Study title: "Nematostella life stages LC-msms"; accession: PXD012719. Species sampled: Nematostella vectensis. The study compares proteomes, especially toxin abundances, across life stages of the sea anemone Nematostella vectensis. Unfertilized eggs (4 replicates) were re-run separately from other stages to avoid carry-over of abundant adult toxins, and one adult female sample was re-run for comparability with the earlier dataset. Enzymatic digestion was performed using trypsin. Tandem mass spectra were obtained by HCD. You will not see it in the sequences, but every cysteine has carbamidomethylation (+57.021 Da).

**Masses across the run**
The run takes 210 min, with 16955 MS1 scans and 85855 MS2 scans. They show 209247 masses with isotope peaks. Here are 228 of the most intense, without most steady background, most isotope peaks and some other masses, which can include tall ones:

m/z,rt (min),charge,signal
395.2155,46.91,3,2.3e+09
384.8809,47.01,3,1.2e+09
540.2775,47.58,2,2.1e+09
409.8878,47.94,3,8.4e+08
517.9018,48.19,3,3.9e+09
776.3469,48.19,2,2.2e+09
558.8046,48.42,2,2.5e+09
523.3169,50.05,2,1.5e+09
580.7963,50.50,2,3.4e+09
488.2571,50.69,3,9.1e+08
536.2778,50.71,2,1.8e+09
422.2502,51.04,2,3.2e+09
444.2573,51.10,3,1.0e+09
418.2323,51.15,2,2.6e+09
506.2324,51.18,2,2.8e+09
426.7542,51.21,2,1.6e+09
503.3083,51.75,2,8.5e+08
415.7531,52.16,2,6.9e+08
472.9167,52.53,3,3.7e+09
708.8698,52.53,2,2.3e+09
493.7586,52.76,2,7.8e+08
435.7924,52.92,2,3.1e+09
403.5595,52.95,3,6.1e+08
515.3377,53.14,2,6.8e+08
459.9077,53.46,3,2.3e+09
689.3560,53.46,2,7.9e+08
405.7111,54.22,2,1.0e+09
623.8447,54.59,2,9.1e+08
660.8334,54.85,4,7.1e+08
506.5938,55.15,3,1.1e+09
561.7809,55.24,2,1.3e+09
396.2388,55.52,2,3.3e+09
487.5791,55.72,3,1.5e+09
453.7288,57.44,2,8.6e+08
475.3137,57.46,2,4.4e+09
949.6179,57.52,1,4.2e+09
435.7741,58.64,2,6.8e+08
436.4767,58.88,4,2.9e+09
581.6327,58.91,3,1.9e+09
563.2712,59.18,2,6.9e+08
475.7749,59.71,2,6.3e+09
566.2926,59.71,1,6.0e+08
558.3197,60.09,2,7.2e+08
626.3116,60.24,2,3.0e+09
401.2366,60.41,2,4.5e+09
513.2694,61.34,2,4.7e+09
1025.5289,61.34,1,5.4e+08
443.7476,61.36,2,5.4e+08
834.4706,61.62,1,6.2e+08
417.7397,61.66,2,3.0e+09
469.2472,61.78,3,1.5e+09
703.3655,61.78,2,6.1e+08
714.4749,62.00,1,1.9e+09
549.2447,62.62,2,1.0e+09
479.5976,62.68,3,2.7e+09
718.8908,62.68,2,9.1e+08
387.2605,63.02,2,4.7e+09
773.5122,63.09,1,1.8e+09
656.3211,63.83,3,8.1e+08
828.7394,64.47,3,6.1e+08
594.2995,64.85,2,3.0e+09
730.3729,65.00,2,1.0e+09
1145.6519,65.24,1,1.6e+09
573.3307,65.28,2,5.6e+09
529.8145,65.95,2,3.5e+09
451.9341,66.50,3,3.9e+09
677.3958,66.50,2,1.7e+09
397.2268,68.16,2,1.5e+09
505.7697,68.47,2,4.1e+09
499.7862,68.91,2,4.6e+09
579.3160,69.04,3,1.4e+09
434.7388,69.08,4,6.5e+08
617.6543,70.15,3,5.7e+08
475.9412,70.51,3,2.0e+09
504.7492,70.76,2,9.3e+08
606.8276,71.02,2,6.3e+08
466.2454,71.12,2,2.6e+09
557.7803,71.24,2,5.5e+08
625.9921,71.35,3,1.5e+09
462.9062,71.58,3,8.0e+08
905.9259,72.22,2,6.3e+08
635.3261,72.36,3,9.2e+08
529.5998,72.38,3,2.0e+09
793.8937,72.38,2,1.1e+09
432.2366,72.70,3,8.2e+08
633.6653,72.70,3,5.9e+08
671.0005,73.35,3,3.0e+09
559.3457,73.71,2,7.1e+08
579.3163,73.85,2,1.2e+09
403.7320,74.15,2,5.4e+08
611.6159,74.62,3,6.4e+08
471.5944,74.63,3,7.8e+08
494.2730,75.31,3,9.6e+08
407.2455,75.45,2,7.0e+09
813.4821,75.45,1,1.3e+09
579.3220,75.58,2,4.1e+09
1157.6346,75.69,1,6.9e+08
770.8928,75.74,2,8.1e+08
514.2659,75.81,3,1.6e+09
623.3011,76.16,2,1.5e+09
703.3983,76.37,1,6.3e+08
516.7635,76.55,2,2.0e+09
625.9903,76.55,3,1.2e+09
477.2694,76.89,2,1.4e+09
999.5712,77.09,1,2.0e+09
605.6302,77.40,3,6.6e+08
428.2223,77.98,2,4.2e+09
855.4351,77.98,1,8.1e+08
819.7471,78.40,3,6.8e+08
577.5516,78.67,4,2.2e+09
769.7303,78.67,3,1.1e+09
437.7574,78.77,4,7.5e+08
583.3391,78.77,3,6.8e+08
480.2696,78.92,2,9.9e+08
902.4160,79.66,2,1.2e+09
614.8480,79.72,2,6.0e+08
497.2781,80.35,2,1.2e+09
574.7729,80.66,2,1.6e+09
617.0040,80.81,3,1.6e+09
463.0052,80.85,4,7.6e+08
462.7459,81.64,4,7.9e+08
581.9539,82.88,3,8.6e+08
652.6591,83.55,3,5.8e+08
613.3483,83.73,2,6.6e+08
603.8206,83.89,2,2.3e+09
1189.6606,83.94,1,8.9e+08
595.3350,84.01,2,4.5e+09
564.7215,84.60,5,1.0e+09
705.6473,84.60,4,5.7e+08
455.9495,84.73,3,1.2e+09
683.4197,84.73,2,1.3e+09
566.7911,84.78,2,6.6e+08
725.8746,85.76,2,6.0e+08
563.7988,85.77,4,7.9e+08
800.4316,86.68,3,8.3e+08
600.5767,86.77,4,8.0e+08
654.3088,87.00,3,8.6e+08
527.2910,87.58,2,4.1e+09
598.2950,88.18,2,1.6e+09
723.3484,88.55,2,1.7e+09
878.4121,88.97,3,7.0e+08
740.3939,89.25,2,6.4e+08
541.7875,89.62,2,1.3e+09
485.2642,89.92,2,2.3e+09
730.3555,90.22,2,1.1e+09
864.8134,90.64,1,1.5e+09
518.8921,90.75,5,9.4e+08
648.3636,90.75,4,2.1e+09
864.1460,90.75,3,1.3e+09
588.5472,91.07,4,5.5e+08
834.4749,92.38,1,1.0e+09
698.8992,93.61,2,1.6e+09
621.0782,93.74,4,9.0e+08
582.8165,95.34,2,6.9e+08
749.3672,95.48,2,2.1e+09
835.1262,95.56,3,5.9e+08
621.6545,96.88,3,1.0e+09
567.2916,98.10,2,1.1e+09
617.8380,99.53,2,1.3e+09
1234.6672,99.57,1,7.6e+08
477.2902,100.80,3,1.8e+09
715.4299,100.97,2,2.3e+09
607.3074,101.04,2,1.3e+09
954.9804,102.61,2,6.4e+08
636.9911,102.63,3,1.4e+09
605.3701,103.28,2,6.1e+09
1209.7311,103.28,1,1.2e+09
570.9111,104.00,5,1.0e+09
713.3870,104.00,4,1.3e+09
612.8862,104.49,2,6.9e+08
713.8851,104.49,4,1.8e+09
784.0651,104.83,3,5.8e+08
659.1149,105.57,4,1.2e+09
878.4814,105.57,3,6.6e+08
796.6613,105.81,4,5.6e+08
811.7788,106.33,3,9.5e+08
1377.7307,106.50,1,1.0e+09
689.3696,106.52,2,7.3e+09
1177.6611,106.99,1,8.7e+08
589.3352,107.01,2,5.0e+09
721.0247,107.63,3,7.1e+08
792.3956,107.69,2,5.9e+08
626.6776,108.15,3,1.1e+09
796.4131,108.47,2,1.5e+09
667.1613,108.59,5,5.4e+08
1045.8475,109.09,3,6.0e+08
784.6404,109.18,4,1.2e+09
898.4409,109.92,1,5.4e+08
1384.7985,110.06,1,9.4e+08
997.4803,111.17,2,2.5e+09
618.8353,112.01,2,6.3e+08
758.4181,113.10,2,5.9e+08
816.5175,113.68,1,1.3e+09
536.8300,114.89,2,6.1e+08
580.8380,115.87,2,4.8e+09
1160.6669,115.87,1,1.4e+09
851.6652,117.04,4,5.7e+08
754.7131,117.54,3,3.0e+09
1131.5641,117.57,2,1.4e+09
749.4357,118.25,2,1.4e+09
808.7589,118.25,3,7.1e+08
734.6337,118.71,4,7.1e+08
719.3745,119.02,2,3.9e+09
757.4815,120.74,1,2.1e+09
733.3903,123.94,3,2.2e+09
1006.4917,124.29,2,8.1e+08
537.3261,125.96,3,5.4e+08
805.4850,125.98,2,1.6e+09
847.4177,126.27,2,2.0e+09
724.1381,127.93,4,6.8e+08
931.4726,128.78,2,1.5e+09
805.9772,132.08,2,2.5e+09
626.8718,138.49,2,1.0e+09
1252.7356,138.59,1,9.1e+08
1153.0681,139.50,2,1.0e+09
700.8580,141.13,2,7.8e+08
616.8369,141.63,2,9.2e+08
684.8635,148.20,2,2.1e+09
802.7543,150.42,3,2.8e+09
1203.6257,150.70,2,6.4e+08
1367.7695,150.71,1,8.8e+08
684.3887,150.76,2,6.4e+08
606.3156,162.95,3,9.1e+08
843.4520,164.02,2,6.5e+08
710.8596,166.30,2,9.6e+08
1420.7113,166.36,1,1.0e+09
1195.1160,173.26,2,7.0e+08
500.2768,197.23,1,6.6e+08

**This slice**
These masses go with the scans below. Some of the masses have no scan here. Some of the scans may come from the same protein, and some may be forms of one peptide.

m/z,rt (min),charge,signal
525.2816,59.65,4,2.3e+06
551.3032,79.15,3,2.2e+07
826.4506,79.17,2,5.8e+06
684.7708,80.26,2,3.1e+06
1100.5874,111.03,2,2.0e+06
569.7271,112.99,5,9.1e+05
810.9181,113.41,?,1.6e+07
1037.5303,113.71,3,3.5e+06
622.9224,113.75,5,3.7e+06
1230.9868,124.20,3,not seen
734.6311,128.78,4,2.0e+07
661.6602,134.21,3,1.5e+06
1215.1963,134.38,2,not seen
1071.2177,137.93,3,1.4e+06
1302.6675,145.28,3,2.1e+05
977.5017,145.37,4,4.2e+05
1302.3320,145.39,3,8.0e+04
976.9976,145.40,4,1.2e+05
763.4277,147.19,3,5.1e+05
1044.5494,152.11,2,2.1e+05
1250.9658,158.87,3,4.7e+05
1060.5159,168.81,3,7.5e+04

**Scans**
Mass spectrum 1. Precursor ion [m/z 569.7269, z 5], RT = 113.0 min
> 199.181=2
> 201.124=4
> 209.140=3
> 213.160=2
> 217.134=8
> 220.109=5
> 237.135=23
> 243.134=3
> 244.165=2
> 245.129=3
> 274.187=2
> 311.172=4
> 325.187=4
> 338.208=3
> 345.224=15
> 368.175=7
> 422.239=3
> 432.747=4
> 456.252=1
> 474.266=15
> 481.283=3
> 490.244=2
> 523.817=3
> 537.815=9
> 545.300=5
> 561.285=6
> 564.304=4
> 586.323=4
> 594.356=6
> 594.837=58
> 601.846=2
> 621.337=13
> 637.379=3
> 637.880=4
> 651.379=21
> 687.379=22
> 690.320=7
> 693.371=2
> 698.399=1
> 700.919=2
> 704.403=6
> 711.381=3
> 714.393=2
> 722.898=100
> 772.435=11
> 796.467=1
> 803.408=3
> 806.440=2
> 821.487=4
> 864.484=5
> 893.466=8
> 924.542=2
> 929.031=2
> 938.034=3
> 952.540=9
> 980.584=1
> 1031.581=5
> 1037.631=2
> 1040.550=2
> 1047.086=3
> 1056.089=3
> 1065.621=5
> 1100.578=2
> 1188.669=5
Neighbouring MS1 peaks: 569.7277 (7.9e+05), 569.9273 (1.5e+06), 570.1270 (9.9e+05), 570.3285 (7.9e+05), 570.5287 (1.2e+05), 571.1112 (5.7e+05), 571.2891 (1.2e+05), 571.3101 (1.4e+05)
Best hit: VHMNLLRPINIVAGERPLSIFEAVR
Confidence: almost certain
From: Uncharacterized protein (NEMVEDRAFT_v1g103035, A7S3I3)
Marked peaks: 201.124: internal-LS, 209.140: a2, 213.160: internal-IV, 237.135: b2, 274.187: y2, 311.172: y5^2+, 325.187: internal-PIN, 345.224: y3, 368.175: b3, 432.747: b7^2+, 456.252: y4-18, 474.266: y4, 537.815: b9^2+, 586.323: b10-17^2+, 594.356: y10^2+, 594.837: b10^2+, 621.337: y5, 651.379: b11^2+, 687.379: y12^2+, 700.919: b12^2+, 704.403: b19^3+, 714.393: y13-17^2+, 722.898: y13^2+, 772.435: y14^2+, 864.484: b7, 1031.581: y9, 1047.086: b19-18^2+, 1056.089: b19^2+, 1188.669: b10

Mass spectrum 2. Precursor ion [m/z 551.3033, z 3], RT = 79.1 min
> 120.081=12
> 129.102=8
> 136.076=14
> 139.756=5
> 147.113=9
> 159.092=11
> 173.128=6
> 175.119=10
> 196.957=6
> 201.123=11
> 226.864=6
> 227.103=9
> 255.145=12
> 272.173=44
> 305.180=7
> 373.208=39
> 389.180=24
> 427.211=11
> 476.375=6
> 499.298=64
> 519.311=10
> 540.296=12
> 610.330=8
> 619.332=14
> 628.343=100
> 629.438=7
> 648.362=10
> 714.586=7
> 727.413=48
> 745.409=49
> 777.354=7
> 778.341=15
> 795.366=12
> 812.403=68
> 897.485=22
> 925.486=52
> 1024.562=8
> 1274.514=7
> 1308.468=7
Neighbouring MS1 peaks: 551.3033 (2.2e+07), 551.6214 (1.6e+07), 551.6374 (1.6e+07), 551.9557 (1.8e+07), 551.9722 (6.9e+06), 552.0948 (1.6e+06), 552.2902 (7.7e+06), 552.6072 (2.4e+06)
Best hit: AFAHITGGGLVENIPR
Confidence: almost certain
From: Trifunctional purine biosynthetic protein adenosine-3 (NEMVEDRAFT_v1g114087, A7SD96)
Marked peaks: 120.081: Imm-F, 175.119: y1, 255.145: y2-17, 272.173: y2, 427.211: b4, 499.298: y4, 540.296: b5, 610.330: y5-18, 628.343: y5, 727.413: y6, 812.403: b9, 925.486: b10, 1024.562: b11

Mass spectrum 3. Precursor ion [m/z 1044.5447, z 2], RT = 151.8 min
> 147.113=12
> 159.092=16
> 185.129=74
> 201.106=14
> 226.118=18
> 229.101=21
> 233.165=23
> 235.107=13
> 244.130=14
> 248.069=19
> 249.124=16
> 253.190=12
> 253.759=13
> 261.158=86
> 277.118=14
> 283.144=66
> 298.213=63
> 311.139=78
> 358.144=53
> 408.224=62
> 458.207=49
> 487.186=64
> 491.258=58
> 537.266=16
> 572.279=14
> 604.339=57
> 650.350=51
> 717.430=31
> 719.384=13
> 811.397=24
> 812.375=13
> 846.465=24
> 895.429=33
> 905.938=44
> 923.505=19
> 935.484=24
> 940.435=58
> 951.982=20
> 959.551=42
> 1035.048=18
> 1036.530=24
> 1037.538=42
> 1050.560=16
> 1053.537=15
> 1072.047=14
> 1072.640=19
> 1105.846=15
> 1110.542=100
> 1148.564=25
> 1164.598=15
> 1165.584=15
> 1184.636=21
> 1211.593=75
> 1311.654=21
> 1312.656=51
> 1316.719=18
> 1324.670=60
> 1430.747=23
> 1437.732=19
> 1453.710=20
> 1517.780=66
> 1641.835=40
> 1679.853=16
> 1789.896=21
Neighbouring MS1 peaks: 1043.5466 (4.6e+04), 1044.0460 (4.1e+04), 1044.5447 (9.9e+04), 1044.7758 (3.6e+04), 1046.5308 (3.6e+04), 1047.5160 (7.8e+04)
Best hit: FYFLSNDELLEILSQTR
Confidence: highly likely
From: AAA+ ATPase domain-containing protein (NEMVEDRAFT_v1g175144, A7SWW2)
Marked peaks: 283.144: a2, 311.139: b2, 458.207: b3, 491.258: y4, 604.339: y5, 650.350: y11-17^2+, 717.430: y6, 846.465: y7, 959.551: y8, 1072.640: y9, 1184.636: y10-17, 1316.719: y11, 1430.747: y12, 1517.780: y13

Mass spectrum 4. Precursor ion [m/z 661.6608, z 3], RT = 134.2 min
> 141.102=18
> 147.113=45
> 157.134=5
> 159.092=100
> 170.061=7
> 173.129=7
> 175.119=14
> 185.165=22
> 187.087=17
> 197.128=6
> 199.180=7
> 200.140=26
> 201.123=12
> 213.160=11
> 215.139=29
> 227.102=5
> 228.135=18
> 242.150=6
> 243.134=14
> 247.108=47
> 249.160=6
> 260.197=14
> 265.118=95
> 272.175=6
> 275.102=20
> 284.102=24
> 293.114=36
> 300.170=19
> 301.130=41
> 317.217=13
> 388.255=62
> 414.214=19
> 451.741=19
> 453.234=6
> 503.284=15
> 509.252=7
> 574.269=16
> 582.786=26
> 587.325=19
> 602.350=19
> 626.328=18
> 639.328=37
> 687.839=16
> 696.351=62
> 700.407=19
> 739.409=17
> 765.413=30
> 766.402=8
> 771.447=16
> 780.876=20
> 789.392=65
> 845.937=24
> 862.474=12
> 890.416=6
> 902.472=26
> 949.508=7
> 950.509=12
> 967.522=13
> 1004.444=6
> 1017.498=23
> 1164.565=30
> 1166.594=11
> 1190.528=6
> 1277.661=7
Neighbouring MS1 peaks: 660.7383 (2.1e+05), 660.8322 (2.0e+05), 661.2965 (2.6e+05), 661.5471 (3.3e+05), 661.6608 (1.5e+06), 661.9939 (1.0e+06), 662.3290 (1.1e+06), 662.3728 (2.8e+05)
Best hit: EYLWNLFDHYVDAGLK
Confidence: almost certain
From: AAA+ ATPase domain-containing protein (NEMVEDRAFT_v1g175144, A7SWW2)
Marked peaks: 147.113: y1, 159.092: Imm-W, 200.140: internal-NL-28, 228.135: internal-NL, 242.150: internal-AGL, 260.197: y2, 265.118: a2, 272.175: internal-LW-28, 275.102: b2-18, 293.114: b2, 300.170: internal-LW, 301.130: internal-WN, 317.217: y3, 388.255: y4, 414.214: internal-LWN, 451.741: y8^2+, 503.284: y5, 509.252: y9^2+, 574.269: b4-18, 582.786: y10^2+, 602.350: y6, 639.328: y11^2+, 687.839: y12-17^2+, 696.351: y12^2+, 765.413: y7, 780.876: y13-17^2+, 789.392: y13^2+, 845.937: y14^2+, 902.472: y8, 1017.498: y9, 1164.565: y10, 1277.661: y11

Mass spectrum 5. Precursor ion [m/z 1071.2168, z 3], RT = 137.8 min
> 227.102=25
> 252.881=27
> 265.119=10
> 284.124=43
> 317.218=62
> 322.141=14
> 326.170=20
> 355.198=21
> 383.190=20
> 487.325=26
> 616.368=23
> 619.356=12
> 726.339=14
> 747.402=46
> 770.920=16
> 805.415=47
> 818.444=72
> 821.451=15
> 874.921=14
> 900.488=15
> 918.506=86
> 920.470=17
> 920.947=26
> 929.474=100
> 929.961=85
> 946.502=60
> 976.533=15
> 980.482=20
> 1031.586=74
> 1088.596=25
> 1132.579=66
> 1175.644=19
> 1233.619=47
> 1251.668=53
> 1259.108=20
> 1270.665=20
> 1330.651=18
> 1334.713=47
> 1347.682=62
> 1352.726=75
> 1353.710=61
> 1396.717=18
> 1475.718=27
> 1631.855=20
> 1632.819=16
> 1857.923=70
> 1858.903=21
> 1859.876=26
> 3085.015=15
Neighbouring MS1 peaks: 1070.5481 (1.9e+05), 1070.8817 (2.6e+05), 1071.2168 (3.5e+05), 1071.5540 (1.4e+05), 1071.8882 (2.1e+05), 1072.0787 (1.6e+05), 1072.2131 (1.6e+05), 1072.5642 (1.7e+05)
Best hit: LPHSIAEGIIGYTPEGVQNTWQAMEGLVAK via the M+2 peak
Confidence: highly likely
Competing matches: LPHSIAEGIIGYTPEGVQ(deam)NTWQAMEGLVAK via the M+1 peak [less likely]
From: NADP-dependent oxidoreductase domain-containing protein (NEMVEDRAFT_v1g190239, A7SIT3)
Marked peaks, taking the likeliest candidate: 227.102: internal-PE, 265.119: internal-YT, 284.124: internal-PEG, 317.218: y3, 322.141: internal-GYT, 383.190: internal-PEGV, 487.325: y5, 616.368: y6, 619.356: b6, 747.402: y7, 805.415: b8, 818.444: y8, 900.488: b9-18, 918.506: b9, 920.470: y17-18^2+, 920.947: y17-17^2+, 929.474: y17^2+, 946.502: y9, 980.482: b19-17^2+, 1031.586: b10, 1088.596: b11, 1132.579: y10, 1233.619: y11, 1251.668: b12, 1330.651: y12-17, 1334.713: b13-18, 1347.682: y12, 1352.726: b13, 1475.718: y13, 1857.923: y17

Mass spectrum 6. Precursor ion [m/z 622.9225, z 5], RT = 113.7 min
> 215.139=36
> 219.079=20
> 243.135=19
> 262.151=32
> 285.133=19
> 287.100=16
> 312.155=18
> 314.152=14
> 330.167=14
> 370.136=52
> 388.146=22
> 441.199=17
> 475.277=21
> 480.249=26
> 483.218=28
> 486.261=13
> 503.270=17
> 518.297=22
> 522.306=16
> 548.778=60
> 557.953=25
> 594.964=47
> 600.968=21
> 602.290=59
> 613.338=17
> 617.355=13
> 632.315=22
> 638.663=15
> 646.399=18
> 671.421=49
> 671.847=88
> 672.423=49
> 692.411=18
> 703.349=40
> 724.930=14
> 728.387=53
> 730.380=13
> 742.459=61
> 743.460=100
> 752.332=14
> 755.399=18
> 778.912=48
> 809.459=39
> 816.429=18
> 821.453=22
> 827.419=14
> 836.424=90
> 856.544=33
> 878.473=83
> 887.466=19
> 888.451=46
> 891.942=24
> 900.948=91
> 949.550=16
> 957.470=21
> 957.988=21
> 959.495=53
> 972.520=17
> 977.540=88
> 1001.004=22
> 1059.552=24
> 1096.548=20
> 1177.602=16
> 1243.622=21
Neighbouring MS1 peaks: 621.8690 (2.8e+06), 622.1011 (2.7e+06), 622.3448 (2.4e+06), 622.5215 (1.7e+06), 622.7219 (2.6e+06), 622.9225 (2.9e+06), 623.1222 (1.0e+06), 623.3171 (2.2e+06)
Best hit: GLTIHGLEGVMSLEDTLVFHAGTKPNESR via the M+2 peak
Confidence: almost certain
From: Trifunctional purine biosynthetic protein adenosine-3 (NEMVEDRAFT_v1g114087, A7SD96)
Marked peaks: 215.139: internal-LT, 219.079: internal-MS, 243.135: internal-LE, 262.151: y2, 285.133: internal-FH, 312.155: internal-SLE-18, 330.167: internal-SLE, 480.249: y9^2+, 522.306: b5, 548.778: y10^2+, 557.953: y15^3+, 600.968: y16^3+, 602.290: y5, 638.663: y17^3+, 671.847: y12^2+, 692.411: b7, 728.387: y13^2+, 730.380: y6, 778.912: y14^2+, 821.453: b8, 827.419: b16^2+, 836.424: y15^2+, 878.473: b9, 888.451: y8, 891.942: y16-18^2+, 900.948: y16^2+, 949.550: a10, 959.495: y9, 977.540: b10, 1001.004: y18^2+, 1096.548: y10, 1177.602: b12-18, 1243.622: y11

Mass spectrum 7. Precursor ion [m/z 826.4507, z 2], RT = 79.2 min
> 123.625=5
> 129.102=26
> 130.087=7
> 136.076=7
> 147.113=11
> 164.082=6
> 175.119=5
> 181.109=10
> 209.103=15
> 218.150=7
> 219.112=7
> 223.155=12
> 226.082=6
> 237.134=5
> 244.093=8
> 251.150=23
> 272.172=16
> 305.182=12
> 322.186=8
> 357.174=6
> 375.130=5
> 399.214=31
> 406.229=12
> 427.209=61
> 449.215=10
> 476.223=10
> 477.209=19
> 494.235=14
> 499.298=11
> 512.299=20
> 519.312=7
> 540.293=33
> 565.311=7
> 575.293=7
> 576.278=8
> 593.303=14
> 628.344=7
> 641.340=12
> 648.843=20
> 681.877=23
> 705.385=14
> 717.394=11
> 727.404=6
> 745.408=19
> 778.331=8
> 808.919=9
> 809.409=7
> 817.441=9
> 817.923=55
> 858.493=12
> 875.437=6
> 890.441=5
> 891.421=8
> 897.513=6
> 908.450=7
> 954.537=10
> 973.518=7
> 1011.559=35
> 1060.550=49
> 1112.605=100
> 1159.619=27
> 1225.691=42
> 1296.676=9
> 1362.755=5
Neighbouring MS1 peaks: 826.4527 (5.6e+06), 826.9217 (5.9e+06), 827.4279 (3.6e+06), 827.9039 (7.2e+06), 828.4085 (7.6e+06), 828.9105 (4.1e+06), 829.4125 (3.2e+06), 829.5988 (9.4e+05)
Same neutral mass as scan 2, at another charge and at about the same time. Recurring here: that scan's b4, b5, y1, y2, y4, y5 and y6.
Best hit: AFAHITGGGLVENIPR
Confidence: almost certain
From: Trifunctional purine biosynthetic protein adenosine-3 (NEMVEDRAFT_v1g114087, A7SD96)
Marked peaks: 175.119: y1, 181.109: internal-AH-28, 209.103: internal-AH, 219.112: b2, 223.155: internal-HI-28, 251.150: internal-HI, 272.172: y2, 322.186: internal-AHI, 399.214: a4, 427.209: b4, 499.298: y4, 512.299: a5, 540.293: b5, 628.344: y5, 641.340: b6, 681.877: y13^2+, 717.394: y14^2+, 727.404: y6, 817.441: parent-18^2+, 897.513: y8, 954.537: y9, 1011.559: y10, 1112.605: y11, 1225.691: y12, 1362.755: y13
Looks chimeric with: QDLHVSDLPELTSAK (2+), giving 147.113: y1, 218.150: y2, 244.093: b2, 305.182: y3, 357.174: b3, 406.229: y4, 494.235: b4, 519.312: y5, 593.303: b5, 745.408: y7, 858.493: y8, 908.450: b8, 973.518: y9, 1060.550: y10, 1159.619: y11, 1296.676: y12

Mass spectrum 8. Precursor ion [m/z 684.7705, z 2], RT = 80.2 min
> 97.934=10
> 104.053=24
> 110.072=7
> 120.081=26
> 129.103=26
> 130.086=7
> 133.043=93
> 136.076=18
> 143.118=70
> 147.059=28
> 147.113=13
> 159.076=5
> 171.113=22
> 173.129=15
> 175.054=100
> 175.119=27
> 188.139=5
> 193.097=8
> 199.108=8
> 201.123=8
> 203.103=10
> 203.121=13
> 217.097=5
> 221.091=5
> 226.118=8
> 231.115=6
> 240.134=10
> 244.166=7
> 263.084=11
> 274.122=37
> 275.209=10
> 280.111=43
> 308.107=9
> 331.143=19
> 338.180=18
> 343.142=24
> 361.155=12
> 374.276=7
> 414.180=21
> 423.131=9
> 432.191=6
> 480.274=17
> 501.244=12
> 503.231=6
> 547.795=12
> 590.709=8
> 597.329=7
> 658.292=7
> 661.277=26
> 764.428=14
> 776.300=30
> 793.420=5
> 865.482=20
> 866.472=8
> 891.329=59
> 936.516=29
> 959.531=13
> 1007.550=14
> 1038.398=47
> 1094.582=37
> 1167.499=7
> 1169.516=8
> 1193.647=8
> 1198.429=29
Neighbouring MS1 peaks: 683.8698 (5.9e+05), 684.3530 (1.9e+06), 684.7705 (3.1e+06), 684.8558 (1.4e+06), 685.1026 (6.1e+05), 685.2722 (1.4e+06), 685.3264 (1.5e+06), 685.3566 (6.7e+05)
Best hit: GICFDDCYYR
Confidence: almost certain
From: Trifunctional purine biosynthetic protein adenosine-3 (NEMVEDRAFT_v1g114087, A7SD96)
Marked peaks: 120.081: Imm-F, 133.043: Imm-C(cam), 136.076: Imm-Y, 143.118: a2, 171.113: b2, 175.119: y1, 331.143: b3, 338.180: y2, 423.131: internal-CFD, 501.244: y3, 590.709: y8-18^2+, 661.277: y4, 776.300: y5, 891.329: y6, 1038.398: y7, 1198.429: y8

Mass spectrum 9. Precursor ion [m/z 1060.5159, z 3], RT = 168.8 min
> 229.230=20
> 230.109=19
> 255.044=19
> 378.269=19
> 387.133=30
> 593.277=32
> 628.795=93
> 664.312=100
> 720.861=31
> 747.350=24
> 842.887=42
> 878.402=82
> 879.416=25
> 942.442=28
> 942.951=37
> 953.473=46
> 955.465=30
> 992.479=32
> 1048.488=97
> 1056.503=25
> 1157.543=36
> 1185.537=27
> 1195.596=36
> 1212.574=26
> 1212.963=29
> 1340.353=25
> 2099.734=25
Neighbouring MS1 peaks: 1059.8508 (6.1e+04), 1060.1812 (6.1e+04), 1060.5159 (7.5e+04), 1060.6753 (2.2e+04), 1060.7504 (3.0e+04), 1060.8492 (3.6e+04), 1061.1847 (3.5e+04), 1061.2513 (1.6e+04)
Best hit: NRVDFDMAVHAALEDAQVELVCLAGFMR via the M+2 peak
Confidence: highly likely
From: Trifunctional purine biosynthetic protein adenosine-3 (NEMVEDRAFT_v1g114087, A7SD96)
Marked peaks: 593.277: b10^2+, 628.795: b11^2+, 664.312: b12^2+, 720.861: b13^2+, 747.350: b6, 842.887: b15^2+, 878.402: b16^2+, 942.442: b17^2+, 942.951: b17^2+ isotope, 953.473: y8, 1048.488: b9, 1056.503: b19^2+, 1185.537: b10, 1195.596: y10

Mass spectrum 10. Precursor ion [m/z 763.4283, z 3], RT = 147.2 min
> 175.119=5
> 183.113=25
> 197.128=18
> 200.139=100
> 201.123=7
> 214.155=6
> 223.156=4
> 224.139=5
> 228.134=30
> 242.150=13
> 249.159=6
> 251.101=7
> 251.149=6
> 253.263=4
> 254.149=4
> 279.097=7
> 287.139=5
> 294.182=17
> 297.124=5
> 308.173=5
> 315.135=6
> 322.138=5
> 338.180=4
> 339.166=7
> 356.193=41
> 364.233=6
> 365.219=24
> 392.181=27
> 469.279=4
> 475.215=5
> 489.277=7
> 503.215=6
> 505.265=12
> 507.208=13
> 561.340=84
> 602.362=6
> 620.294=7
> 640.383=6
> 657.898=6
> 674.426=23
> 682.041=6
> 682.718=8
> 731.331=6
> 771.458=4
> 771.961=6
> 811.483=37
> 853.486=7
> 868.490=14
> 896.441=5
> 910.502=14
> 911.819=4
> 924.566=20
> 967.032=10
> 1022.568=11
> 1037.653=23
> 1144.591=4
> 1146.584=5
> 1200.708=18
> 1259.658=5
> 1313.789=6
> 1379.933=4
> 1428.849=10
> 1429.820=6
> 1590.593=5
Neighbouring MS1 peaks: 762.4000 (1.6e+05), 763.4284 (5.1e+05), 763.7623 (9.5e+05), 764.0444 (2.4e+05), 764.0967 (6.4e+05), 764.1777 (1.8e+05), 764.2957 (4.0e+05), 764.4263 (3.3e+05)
Best hit: NLQLDYLDLYLIHIPVAFK
Confidence: almost certain
From: NADP-dependent oxidoreductase domain-containing protein (NEMVEDRAFT_v1g190239, A7SIT3)
Marked peaks: 183.113: y3^2+, 197.128: internal-PV, 200.139: a2, 214.155: internal-LQ-28, 223.156: internal-IH-28, 228.134: b2, 242.150: internal-LQ, 251.101: internal-DY-28, 251.149: internal-IH, 279.097: internal-DY, 294.182: y2, 338.180: b3-18, 339.166: b3-17, 356.193: b3, 364.233: internal-LIH, 365.219: y3, 392.181: internal-LDY, 469.279: b4, 505.265: internal-LDYL, 507.208: internal-DYLD, 561.340: y5, 674.426: y6, 771.458: y13^2+, 771.961: y13^2+ isotope, 811.483: y7, 910.502: y15^2+, 924.566: y8, 1022.568: y17-17^2+, 1037.653: y9, 1200.708: y10, 1313.789: y11

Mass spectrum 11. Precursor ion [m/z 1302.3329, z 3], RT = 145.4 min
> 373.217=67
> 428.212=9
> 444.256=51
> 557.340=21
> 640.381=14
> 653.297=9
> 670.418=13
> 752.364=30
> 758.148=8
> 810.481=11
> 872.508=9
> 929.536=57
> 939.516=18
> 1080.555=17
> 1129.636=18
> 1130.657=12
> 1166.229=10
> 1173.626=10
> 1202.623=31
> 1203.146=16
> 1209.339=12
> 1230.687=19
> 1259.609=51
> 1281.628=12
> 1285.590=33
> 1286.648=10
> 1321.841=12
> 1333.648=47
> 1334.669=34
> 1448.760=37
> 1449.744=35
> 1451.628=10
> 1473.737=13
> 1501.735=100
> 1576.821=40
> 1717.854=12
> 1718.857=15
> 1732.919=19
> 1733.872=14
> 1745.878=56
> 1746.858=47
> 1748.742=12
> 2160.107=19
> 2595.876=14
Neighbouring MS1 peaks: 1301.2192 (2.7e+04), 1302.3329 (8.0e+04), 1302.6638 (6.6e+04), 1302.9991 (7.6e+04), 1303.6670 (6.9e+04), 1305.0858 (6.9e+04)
Best hit: RVIEAAGLEFSCPAPFPTTQGVQSMTSLGMALLAPTR
Confidence: almost certain
From: Trifunctional purine biosynthetic protein adenosine-3 (NEMVEDRAFT_v1g114087, A7SD96)
Marked peaks: 373.217: y3, 428.212: internal-PTTQ, 444.256: y4, 557.340: y5, 640.381: b6, 670.418: y6, 810.481: b8, 872.508: y8, 929.536: y9, 939.516: b9, 1080.555: y21^2+, 1129.636: y11, 1173.626: b11, 1202.623: y23^2+, 1230.687: y12, 1286.648: y25^2+, 1333.648: b12, 1448.760: y14, 1501.735: b14, 1576.821: y15, 1732.919: y17, 1745.878: b16, 2160.107: y21

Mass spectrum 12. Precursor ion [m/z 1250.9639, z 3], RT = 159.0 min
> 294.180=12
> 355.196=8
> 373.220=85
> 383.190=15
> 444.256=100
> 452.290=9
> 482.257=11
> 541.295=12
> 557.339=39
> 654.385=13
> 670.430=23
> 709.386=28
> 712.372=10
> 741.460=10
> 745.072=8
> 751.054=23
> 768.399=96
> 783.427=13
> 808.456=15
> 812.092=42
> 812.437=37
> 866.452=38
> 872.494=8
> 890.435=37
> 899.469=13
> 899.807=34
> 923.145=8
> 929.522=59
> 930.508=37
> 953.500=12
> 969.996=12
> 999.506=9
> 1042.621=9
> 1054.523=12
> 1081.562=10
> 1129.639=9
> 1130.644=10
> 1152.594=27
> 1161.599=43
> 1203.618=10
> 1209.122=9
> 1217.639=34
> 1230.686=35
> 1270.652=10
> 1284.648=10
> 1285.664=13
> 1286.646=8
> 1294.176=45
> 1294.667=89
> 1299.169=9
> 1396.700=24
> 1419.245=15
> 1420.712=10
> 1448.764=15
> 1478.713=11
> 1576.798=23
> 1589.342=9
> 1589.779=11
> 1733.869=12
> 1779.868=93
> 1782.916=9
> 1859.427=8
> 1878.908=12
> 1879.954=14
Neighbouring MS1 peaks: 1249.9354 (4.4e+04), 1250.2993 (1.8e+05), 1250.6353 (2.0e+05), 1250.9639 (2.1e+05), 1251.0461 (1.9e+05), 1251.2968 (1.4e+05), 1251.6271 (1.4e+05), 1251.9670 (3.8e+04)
Best hit: VIEAAGLEFSCPAPFPTTQGVQSMTSLGMALLAPTR via the M+2 peak
Confidence: highly likely
From: Trifunctional purine biosynthetic protein adenosine-3 (NEMVEDRAFT_v1g114087, A7SD96)
Marked peaks: 373.220: y3, 444.256: y4, 541.295: b6, 557.339: y5, 654.385: b7, 670.430: y6, 741.460: y7, 783.427: b8, 872.494: y8, 929.522: y9, 930.508: b9, 999.506: b10-18, 1042.621: y10, 1129.639: y11, 1130.644: y11 isotope, 1230.686: y12, 1286.646: y25^2+, 1448.764: y14, 1576.798: y15, 1589.779: b15

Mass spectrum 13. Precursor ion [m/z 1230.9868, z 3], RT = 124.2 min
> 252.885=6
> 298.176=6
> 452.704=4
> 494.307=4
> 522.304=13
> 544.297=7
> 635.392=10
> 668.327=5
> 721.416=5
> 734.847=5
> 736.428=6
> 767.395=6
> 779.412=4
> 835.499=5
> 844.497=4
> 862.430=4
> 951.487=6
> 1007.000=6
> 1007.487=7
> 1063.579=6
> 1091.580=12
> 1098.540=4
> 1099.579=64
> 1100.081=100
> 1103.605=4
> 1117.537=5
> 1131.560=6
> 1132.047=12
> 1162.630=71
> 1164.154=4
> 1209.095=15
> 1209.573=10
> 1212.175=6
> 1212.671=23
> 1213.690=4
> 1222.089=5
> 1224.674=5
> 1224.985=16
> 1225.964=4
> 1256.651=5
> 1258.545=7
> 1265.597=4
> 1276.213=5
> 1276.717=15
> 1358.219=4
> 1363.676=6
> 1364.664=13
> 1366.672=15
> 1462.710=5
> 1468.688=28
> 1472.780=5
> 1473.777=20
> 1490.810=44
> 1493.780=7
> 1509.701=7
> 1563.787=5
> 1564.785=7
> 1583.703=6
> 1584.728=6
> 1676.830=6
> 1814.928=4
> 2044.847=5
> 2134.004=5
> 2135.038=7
Best hit: ELYDLIDNYKVPTPPEDLAVYQTLRPTVTAVR via the M+1 peak
Confidence: about even
From: AAA+ ATPase domain-containing protein (NEMVEDRAFT_v1g175144, A7SWW2), if the peptide is right
Marked peaks: 835.499: y15-18^2+, 844.497: y15^2+, 862.430: b7, 1063.579: y19^2+, 1162.630: y21^2+, 1212.175: y22^2+, 1212.671: y22^2+ isotope, 1224.985: parent-17^3+, 1276.213: y23^2+, 1276.717: y23^2+ isotope, 1366.672: b11, 1564.785: b13

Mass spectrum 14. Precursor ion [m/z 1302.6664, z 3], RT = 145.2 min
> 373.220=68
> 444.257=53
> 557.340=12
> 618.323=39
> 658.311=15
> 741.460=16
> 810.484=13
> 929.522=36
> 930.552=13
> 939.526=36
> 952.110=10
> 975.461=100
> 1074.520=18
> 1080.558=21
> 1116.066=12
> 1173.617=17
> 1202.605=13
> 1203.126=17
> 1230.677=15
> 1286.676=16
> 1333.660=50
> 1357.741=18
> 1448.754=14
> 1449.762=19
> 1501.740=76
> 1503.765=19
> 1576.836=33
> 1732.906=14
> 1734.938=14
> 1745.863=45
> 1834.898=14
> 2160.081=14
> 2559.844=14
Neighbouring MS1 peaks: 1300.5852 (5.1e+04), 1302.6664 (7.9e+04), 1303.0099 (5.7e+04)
Best hit: RVIEAAGLEFSCPAPFPTTQGVQSMTSLGMALLAPTR via the M+1 peak
Confidence: highly likely
From: Trifunctional purine biosynthetic protein adenosine-3 (NEMVEDRAFT_v1g114087, A7SD96)
Marked peaks: 373.220: y3, 444.257: y4, 557.340: y5, 741.460: y7, 810.484: b8, 929.522: y9, 939.526: b9, 1080.558: y21^2+, 1173.617: b11, 1202.605: y23^2+, 1230.677: y12, 1286.676: y25^2+, 1333.660: b12, 1448.754: y14, 1449.762: y14 isotope, 1501.740: b14, 1576.836: y15, 1732.906: y17, 1745.863: b16, 2160.081: y21

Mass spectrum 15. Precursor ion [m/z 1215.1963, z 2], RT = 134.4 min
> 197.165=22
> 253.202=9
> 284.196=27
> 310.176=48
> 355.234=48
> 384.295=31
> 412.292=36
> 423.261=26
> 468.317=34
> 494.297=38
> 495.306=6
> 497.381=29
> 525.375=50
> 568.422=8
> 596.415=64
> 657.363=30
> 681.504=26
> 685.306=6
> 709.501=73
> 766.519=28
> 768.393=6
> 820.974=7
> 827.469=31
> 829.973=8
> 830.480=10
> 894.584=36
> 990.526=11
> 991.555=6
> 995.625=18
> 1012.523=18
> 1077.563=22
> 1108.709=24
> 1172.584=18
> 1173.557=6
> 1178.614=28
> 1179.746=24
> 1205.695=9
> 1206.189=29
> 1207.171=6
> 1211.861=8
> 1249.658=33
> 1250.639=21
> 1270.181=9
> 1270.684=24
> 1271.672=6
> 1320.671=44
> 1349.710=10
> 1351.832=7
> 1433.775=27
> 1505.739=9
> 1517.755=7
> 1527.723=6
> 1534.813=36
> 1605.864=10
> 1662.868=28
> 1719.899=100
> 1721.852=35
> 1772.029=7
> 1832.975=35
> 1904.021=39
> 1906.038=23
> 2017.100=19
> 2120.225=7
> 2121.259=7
Best hit: KIGIIALGGATLAATSYGLYALYK via the M+1 peak
Confidence: almost certain
From: Uncharacterized protein (NEMVEDRAFT_v1g231967, A7RLK5)
Marked peaks: 284.196: internal-IGI, 310.176: y2, 355.234: internal-GIIA, 384.295: a4, 412.292: b4, 423.261: y3, 494.297: y4, 497.381: a5, 525.375: b5, 568.422: a6, 596.415: b6, 657.363: y5, 681.504: a7, 709.501: b7, 766.519: b8, 820.974: b18-18^2+, 827.469: y7, 829.973: b18^2+, 830.480: b18^2+ isotope, 894.584: b10, 990.526: y8, 995.625: b11, 1077.563: y9, 1108.709: b12, 1178.614: y10, 1179.746: b13, 1205.695: parent-18^2+, 1206.189: parent-17^2+, 1249.658: y11, 1320.671: y12, 1351.832: b15, 1433.775: y13, 1534.813: y14, 1605.864: y15, 1662.868: y16, 1719.899: y17, 1772.029: b19, 1832.975: y18, 1904.021: y19, 2017.100: y20

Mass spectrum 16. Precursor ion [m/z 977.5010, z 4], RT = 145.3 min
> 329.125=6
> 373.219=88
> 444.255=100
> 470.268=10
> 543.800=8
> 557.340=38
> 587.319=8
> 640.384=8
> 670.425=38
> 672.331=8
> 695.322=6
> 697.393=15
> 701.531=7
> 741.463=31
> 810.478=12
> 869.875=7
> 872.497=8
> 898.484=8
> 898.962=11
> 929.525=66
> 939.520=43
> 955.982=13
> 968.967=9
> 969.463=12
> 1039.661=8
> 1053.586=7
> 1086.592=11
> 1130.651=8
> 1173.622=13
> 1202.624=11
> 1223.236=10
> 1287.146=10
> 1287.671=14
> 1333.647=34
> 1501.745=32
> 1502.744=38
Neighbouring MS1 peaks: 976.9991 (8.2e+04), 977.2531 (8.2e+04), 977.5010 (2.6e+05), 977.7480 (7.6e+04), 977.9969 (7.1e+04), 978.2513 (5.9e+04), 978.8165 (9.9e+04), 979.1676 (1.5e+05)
Best hit: RVIEAAGLEFSCPAPFPTTQGVQSMTSLGMALLAPTR via the M+2 peak
Confidence: highly likely
From: Trifunctional purine biosynthetic protein adenosine-3 (NEMVEDRAFT_v1g114087, A7SD96)
Marked peaks: 329.125: internal-CPA, 373.219: y3, 444.255: y4, 470.268: b9^2+, 543.800: b10^2+, 557.340: y5, 587.319: b11^2+, 640.384: b6, 670.425: y6, 672.331: internal-PFPTTQ, 697.393: b7, 741.463: y7, 810.478: b8, 872.497: y8, 929.525: y9, 939.520: b9, 1086.592: b10, 1173.622: b11, 1202.624: y23^2+, 1333.647: b12, 1501.745: b14, 1502.744: b14 isotope

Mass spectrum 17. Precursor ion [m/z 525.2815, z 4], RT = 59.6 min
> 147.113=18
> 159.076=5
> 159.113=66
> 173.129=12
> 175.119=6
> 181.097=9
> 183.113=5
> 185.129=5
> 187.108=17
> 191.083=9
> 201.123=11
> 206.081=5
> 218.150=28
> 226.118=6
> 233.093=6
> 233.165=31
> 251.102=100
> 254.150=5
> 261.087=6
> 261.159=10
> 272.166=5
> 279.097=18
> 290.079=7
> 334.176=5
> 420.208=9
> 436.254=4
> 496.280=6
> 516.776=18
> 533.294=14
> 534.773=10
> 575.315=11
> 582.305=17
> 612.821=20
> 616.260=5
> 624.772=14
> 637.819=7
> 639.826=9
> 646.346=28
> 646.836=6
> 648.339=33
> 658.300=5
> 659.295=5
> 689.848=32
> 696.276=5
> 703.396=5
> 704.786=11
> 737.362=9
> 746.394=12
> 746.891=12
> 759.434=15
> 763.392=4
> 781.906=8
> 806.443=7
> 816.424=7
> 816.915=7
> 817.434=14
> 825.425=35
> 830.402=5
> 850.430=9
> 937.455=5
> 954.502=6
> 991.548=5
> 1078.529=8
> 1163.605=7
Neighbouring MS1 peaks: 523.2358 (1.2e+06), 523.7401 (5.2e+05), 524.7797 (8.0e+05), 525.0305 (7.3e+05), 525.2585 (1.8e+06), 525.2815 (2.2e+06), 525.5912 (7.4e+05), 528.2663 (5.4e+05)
Best hit: SVFLSALSQGDSSKRPSTTK via the M+2 peak
Confidence: almost certain
From: Uncharacterized protein (NEMVEDRAFT_v1g231967, A7RLK5)
Marked peaks: 147.113: y1, 159.113: a2, 187.108: b2, 334.176: b3, 496.280: y9^2+, 533.294: y5, 582.305: y11^2+, 637.819: y12-17^2+, 689.848: y13^2+, 746.394: y14^2+, 746.891: y14^2+ isotope, 781.906: y15^2+, 816.424: y16-18^2+, 816.915: y16-17^2+, 825.425: y16^2+, 991.548: y9, 1163.605: y11

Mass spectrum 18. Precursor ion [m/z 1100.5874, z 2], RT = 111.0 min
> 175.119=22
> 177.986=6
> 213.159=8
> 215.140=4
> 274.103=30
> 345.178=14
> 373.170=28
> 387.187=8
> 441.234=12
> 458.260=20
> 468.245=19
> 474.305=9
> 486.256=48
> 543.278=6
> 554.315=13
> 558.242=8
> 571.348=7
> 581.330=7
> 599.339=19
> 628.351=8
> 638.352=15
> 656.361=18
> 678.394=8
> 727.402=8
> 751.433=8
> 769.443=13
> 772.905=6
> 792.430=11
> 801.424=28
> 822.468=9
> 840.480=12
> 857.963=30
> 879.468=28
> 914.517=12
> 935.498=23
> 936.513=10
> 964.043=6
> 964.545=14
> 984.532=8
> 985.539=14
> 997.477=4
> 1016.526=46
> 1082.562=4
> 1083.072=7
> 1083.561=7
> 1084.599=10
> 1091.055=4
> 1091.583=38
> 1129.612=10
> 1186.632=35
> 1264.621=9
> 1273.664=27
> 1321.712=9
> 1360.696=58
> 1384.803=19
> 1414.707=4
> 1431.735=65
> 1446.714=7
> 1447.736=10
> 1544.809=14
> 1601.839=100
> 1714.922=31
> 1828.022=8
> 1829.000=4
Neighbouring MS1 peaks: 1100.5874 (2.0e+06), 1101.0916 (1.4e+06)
Best hit: TGDVLIGLASSGIHSNGFSLVR
Confidence: almost certain
From: Trifunctional purine biosynthetic protein adenosine-3 (NEMVEDRAFT_v1g114087, A7SD96)
Marked peaks: 175.119: y1, 213.159: internal-VL, 274.103: b3, 345.178: a4, 373.170: b4, 458.260: a5, 468.245: b5-18, 474.305: y4, 486.256: b5, 571.348: a6, 581.330: b6-18, 599.339: b6, 638.352: b7-18, 656.361: b7, 678.394: y6, 751.433: b8-18, 769.443: b8, 772.905: y15^2+, 792.430: y7, 801.424: y16^2+, 822.468: b9-18, 840.480: b9, 857.963: y17^2+, 879.468: y8, 914.517: y18^2+, 964.043: y19^2+, 964.545: y19^2+ isotope, 1016.526: y9, 1091.583: parent-18^2+, 1129.612: y10, 1186.632: y11, 1273.664: y12, 1321.712: b14, 1360.696: y13, 1414.707: y14-17, 1431.735: y14, 1544.809: y15, 1601.839: y16, 1714.922: y17, 1828.022: y18

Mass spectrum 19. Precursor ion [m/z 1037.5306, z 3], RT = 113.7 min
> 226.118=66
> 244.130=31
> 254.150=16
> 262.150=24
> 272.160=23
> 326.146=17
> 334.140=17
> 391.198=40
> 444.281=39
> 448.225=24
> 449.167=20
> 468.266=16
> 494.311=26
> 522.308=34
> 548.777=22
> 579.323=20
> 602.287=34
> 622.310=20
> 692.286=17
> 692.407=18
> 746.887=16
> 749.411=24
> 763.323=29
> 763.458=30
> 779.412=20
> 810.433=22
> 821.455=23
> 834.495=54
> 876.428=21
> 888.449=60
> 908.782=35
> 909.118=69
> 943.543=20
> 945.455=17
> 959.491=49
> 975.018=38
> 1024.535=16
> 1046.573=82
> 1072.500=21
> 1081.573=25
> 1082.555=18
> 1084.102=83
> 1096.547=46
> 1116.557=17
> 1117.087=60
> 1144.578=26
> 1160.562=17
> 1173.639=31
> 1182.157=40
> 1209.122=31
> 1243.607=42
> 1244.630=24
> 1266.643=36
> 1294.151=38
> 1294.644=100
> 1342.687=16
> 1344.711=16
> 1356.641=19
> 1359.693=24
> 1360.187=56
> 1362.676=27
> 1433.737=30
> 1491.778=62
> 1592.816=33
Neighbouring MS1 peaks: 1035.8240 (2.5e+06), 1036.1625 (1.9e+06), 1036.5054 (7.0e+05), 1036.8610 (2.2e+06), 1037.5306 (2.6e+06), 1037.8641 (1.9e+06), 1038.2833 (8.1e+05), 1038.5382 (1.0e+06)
Best hit: GLTIHGLEGVMSLEDTLVFHAGTKPNESR via the M+2 peak
Confidence: almost certain
From: Trifunctional purine biosynthetic protein adenosine-3 (NEMVEDRAFT_v1g114087, A7SD96)
Marked peaks: 254.150: b3-18, 262.150: y2, 272.160: b3, 391.198: y3, 494.311: a5, 522.308: b5, 548.777: y10^2+, 579.323: b6, 602.287: y5, 622.310: y11^2+, 692.407: b7, 821.455: b8, 888.449: y8, 959.491: y9, 1096.547: y10, 1144.578: y21^2+, 1243.607: y11, 1294.151: y24^2+, 1294.644: y24^2+ isotope, 1342.687: y12, 1359.693: b26^2+, 1360.187: b26^2+ isotope, 1362.676: y25^2+

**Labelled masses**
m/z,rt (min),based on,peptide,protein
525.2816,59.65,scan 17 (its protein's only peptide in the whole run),SVFLSALSQGDSSKRPSTTK via the M+2 peak,Uncharacterized protein (A7RLK5) (rests on one peptide)
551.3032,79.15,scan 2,AFAHITGGGLVENIPR,Trifunctional purine biosynthetic protein adenosine-3 (A7SD96)
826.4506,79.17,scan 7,AFAHITGGGLVENIPR,Trifunctional purine biosynthetic protein adenosine-3 (A7SD96)
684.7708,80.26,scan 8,GICFDDCYYR,Trifunctional purine biosynthetic protein adenosine-3 (A7SD96)
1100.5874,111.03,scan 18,TGDVLIGLASSGIHSNGFSLVR,Trifunctional purine biosynthetic protein adenosine-3 (A7SD96)
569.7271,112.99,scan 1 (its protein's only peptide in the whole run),VHMNLLRPINIVAGERPLSIFEAVR,Uncharacterized protein (A7S3I3) (rests on one peptide)
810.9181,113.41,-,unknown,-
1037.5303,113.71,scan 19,GLTIHGLEGVMSLEDTLVFHAGTKPNESR via the M+2 peak,Trifunctional purine biosynthetic protein adenosine-3 (A7SD96)
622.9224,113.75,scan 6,GLTIHGLEGVMSLEDTLVFHAGTKPNESR via the M+2 peak,Trifunctional purine biosynthetic protein adenosine-3 (A7SD96)
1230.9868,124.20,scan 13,ELYDLIDNYKVPTPPEDLAVYQTLRPTVTAVR via the M+1 peak (uncertain),"AAA+ ATPase domain-containing protein (A7SWW2), if the peptide is right"
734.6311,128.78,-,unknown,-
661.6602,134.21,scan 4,EYLWNLFDHYVDAGLK,AAA+ ATPase domain-containing protein (A7SWW2)
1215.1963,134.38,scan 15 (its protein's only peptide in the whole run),KIGIIALGGATLAATSYGLYALYK via the M+1 peak,Uncharacterized protein (A7RLK5) (rests on one peptide)
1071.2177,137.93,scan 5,LPHSIAEGIIGYTPEGVQNTWQAMEGLVAK via the M+2 peak,NADP-dependent oxidoreductase domain-containing protein (A7SIT3)
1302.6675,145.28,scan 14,RVIEAAGLEFSCPAPFPTTQGVQSMTSLGMALLAPTR via the M+1 peak,Trifunctional purine biosynthetic protein adenosine-3 (A7SD96)
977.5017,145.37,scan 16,RVIEAAGLEFSCPAPFPTTQGVQSMTSLGMALLAPTR via the M+2 peak,Trifunctional purine biosynthetic protein adenosine-3 (A7SD96)
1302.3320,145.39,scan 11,RVIEAAGLEFSCPAPFPTTQGVQSMTSLGMALLAPTR,Trifunctional purine biosynthetic protein adenosine-3 (A7SD96)
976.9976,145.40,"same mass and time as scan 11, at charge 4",RVIEAAGLEFSCPAPFPTTQGVQSMTSLGMALLAPTR,Trifunctional purine biosynthetic protein adenosine-3 (A7SD96)
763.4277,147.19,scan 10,NLQLDYLDLYLIHIPVAFK,NADP-dependent oxidoreductase domain-containing protein (A7SIT3)
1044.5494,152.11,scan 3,FYFLSNDELLEILSQTR,AAA+ ATPase domain-containing protein (A7SWW2)
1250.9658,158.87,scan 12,VIEAAGLEFSCPAPFPTTQGVQSMTSLGMALLAPTR via the M+2 peak,Trifunctional purine biosynthetic protein adenosine-3 (A7SD96)
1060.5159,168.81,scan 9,NRVDFDMAVHAALEDAQVELVCLAGFMR via the M+2 peak,Trifunctional purine biosynthetic protein adenosine-3 (A7SD96)

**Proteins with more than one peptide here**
- Scans 2, 6, 7, 8, 9, 11, 12, 14, 16, 18 and 19: 7 peptides of Trifunctional purine biosynthetic protein adenosine-3 (NEMVEDRAFT_v1g114087, A7SD96). These scans cover residues 353-381, 414-423, 608-666, 685-700 and 884-911 of its 1022 residues.
- Scans 3 and 4: 2 peptides of AAA+ ATPase domain-containing protein (NEMVEDRAFT_v1g175144, A7SWW2). These scans cover residues 957-973 and 1681-1696 of its 3894 residues. Scan 13 may belong here too.
- Scans 5 and 10: 2 peptides of NADP-dependent oxidoreductase domain-containing protein (NEMVEDRAFT_v1g190239, A7SIT3). These scans cover residues 102-120 and 125-154 of its 323 residues.
- Scans 15 and 17: 2 peptides of Uncharacterized protein (NEMVEDRAFT_v1g231967, A7RLK5). These scans cover residues 10-33 and 69-88 of its 113 residues.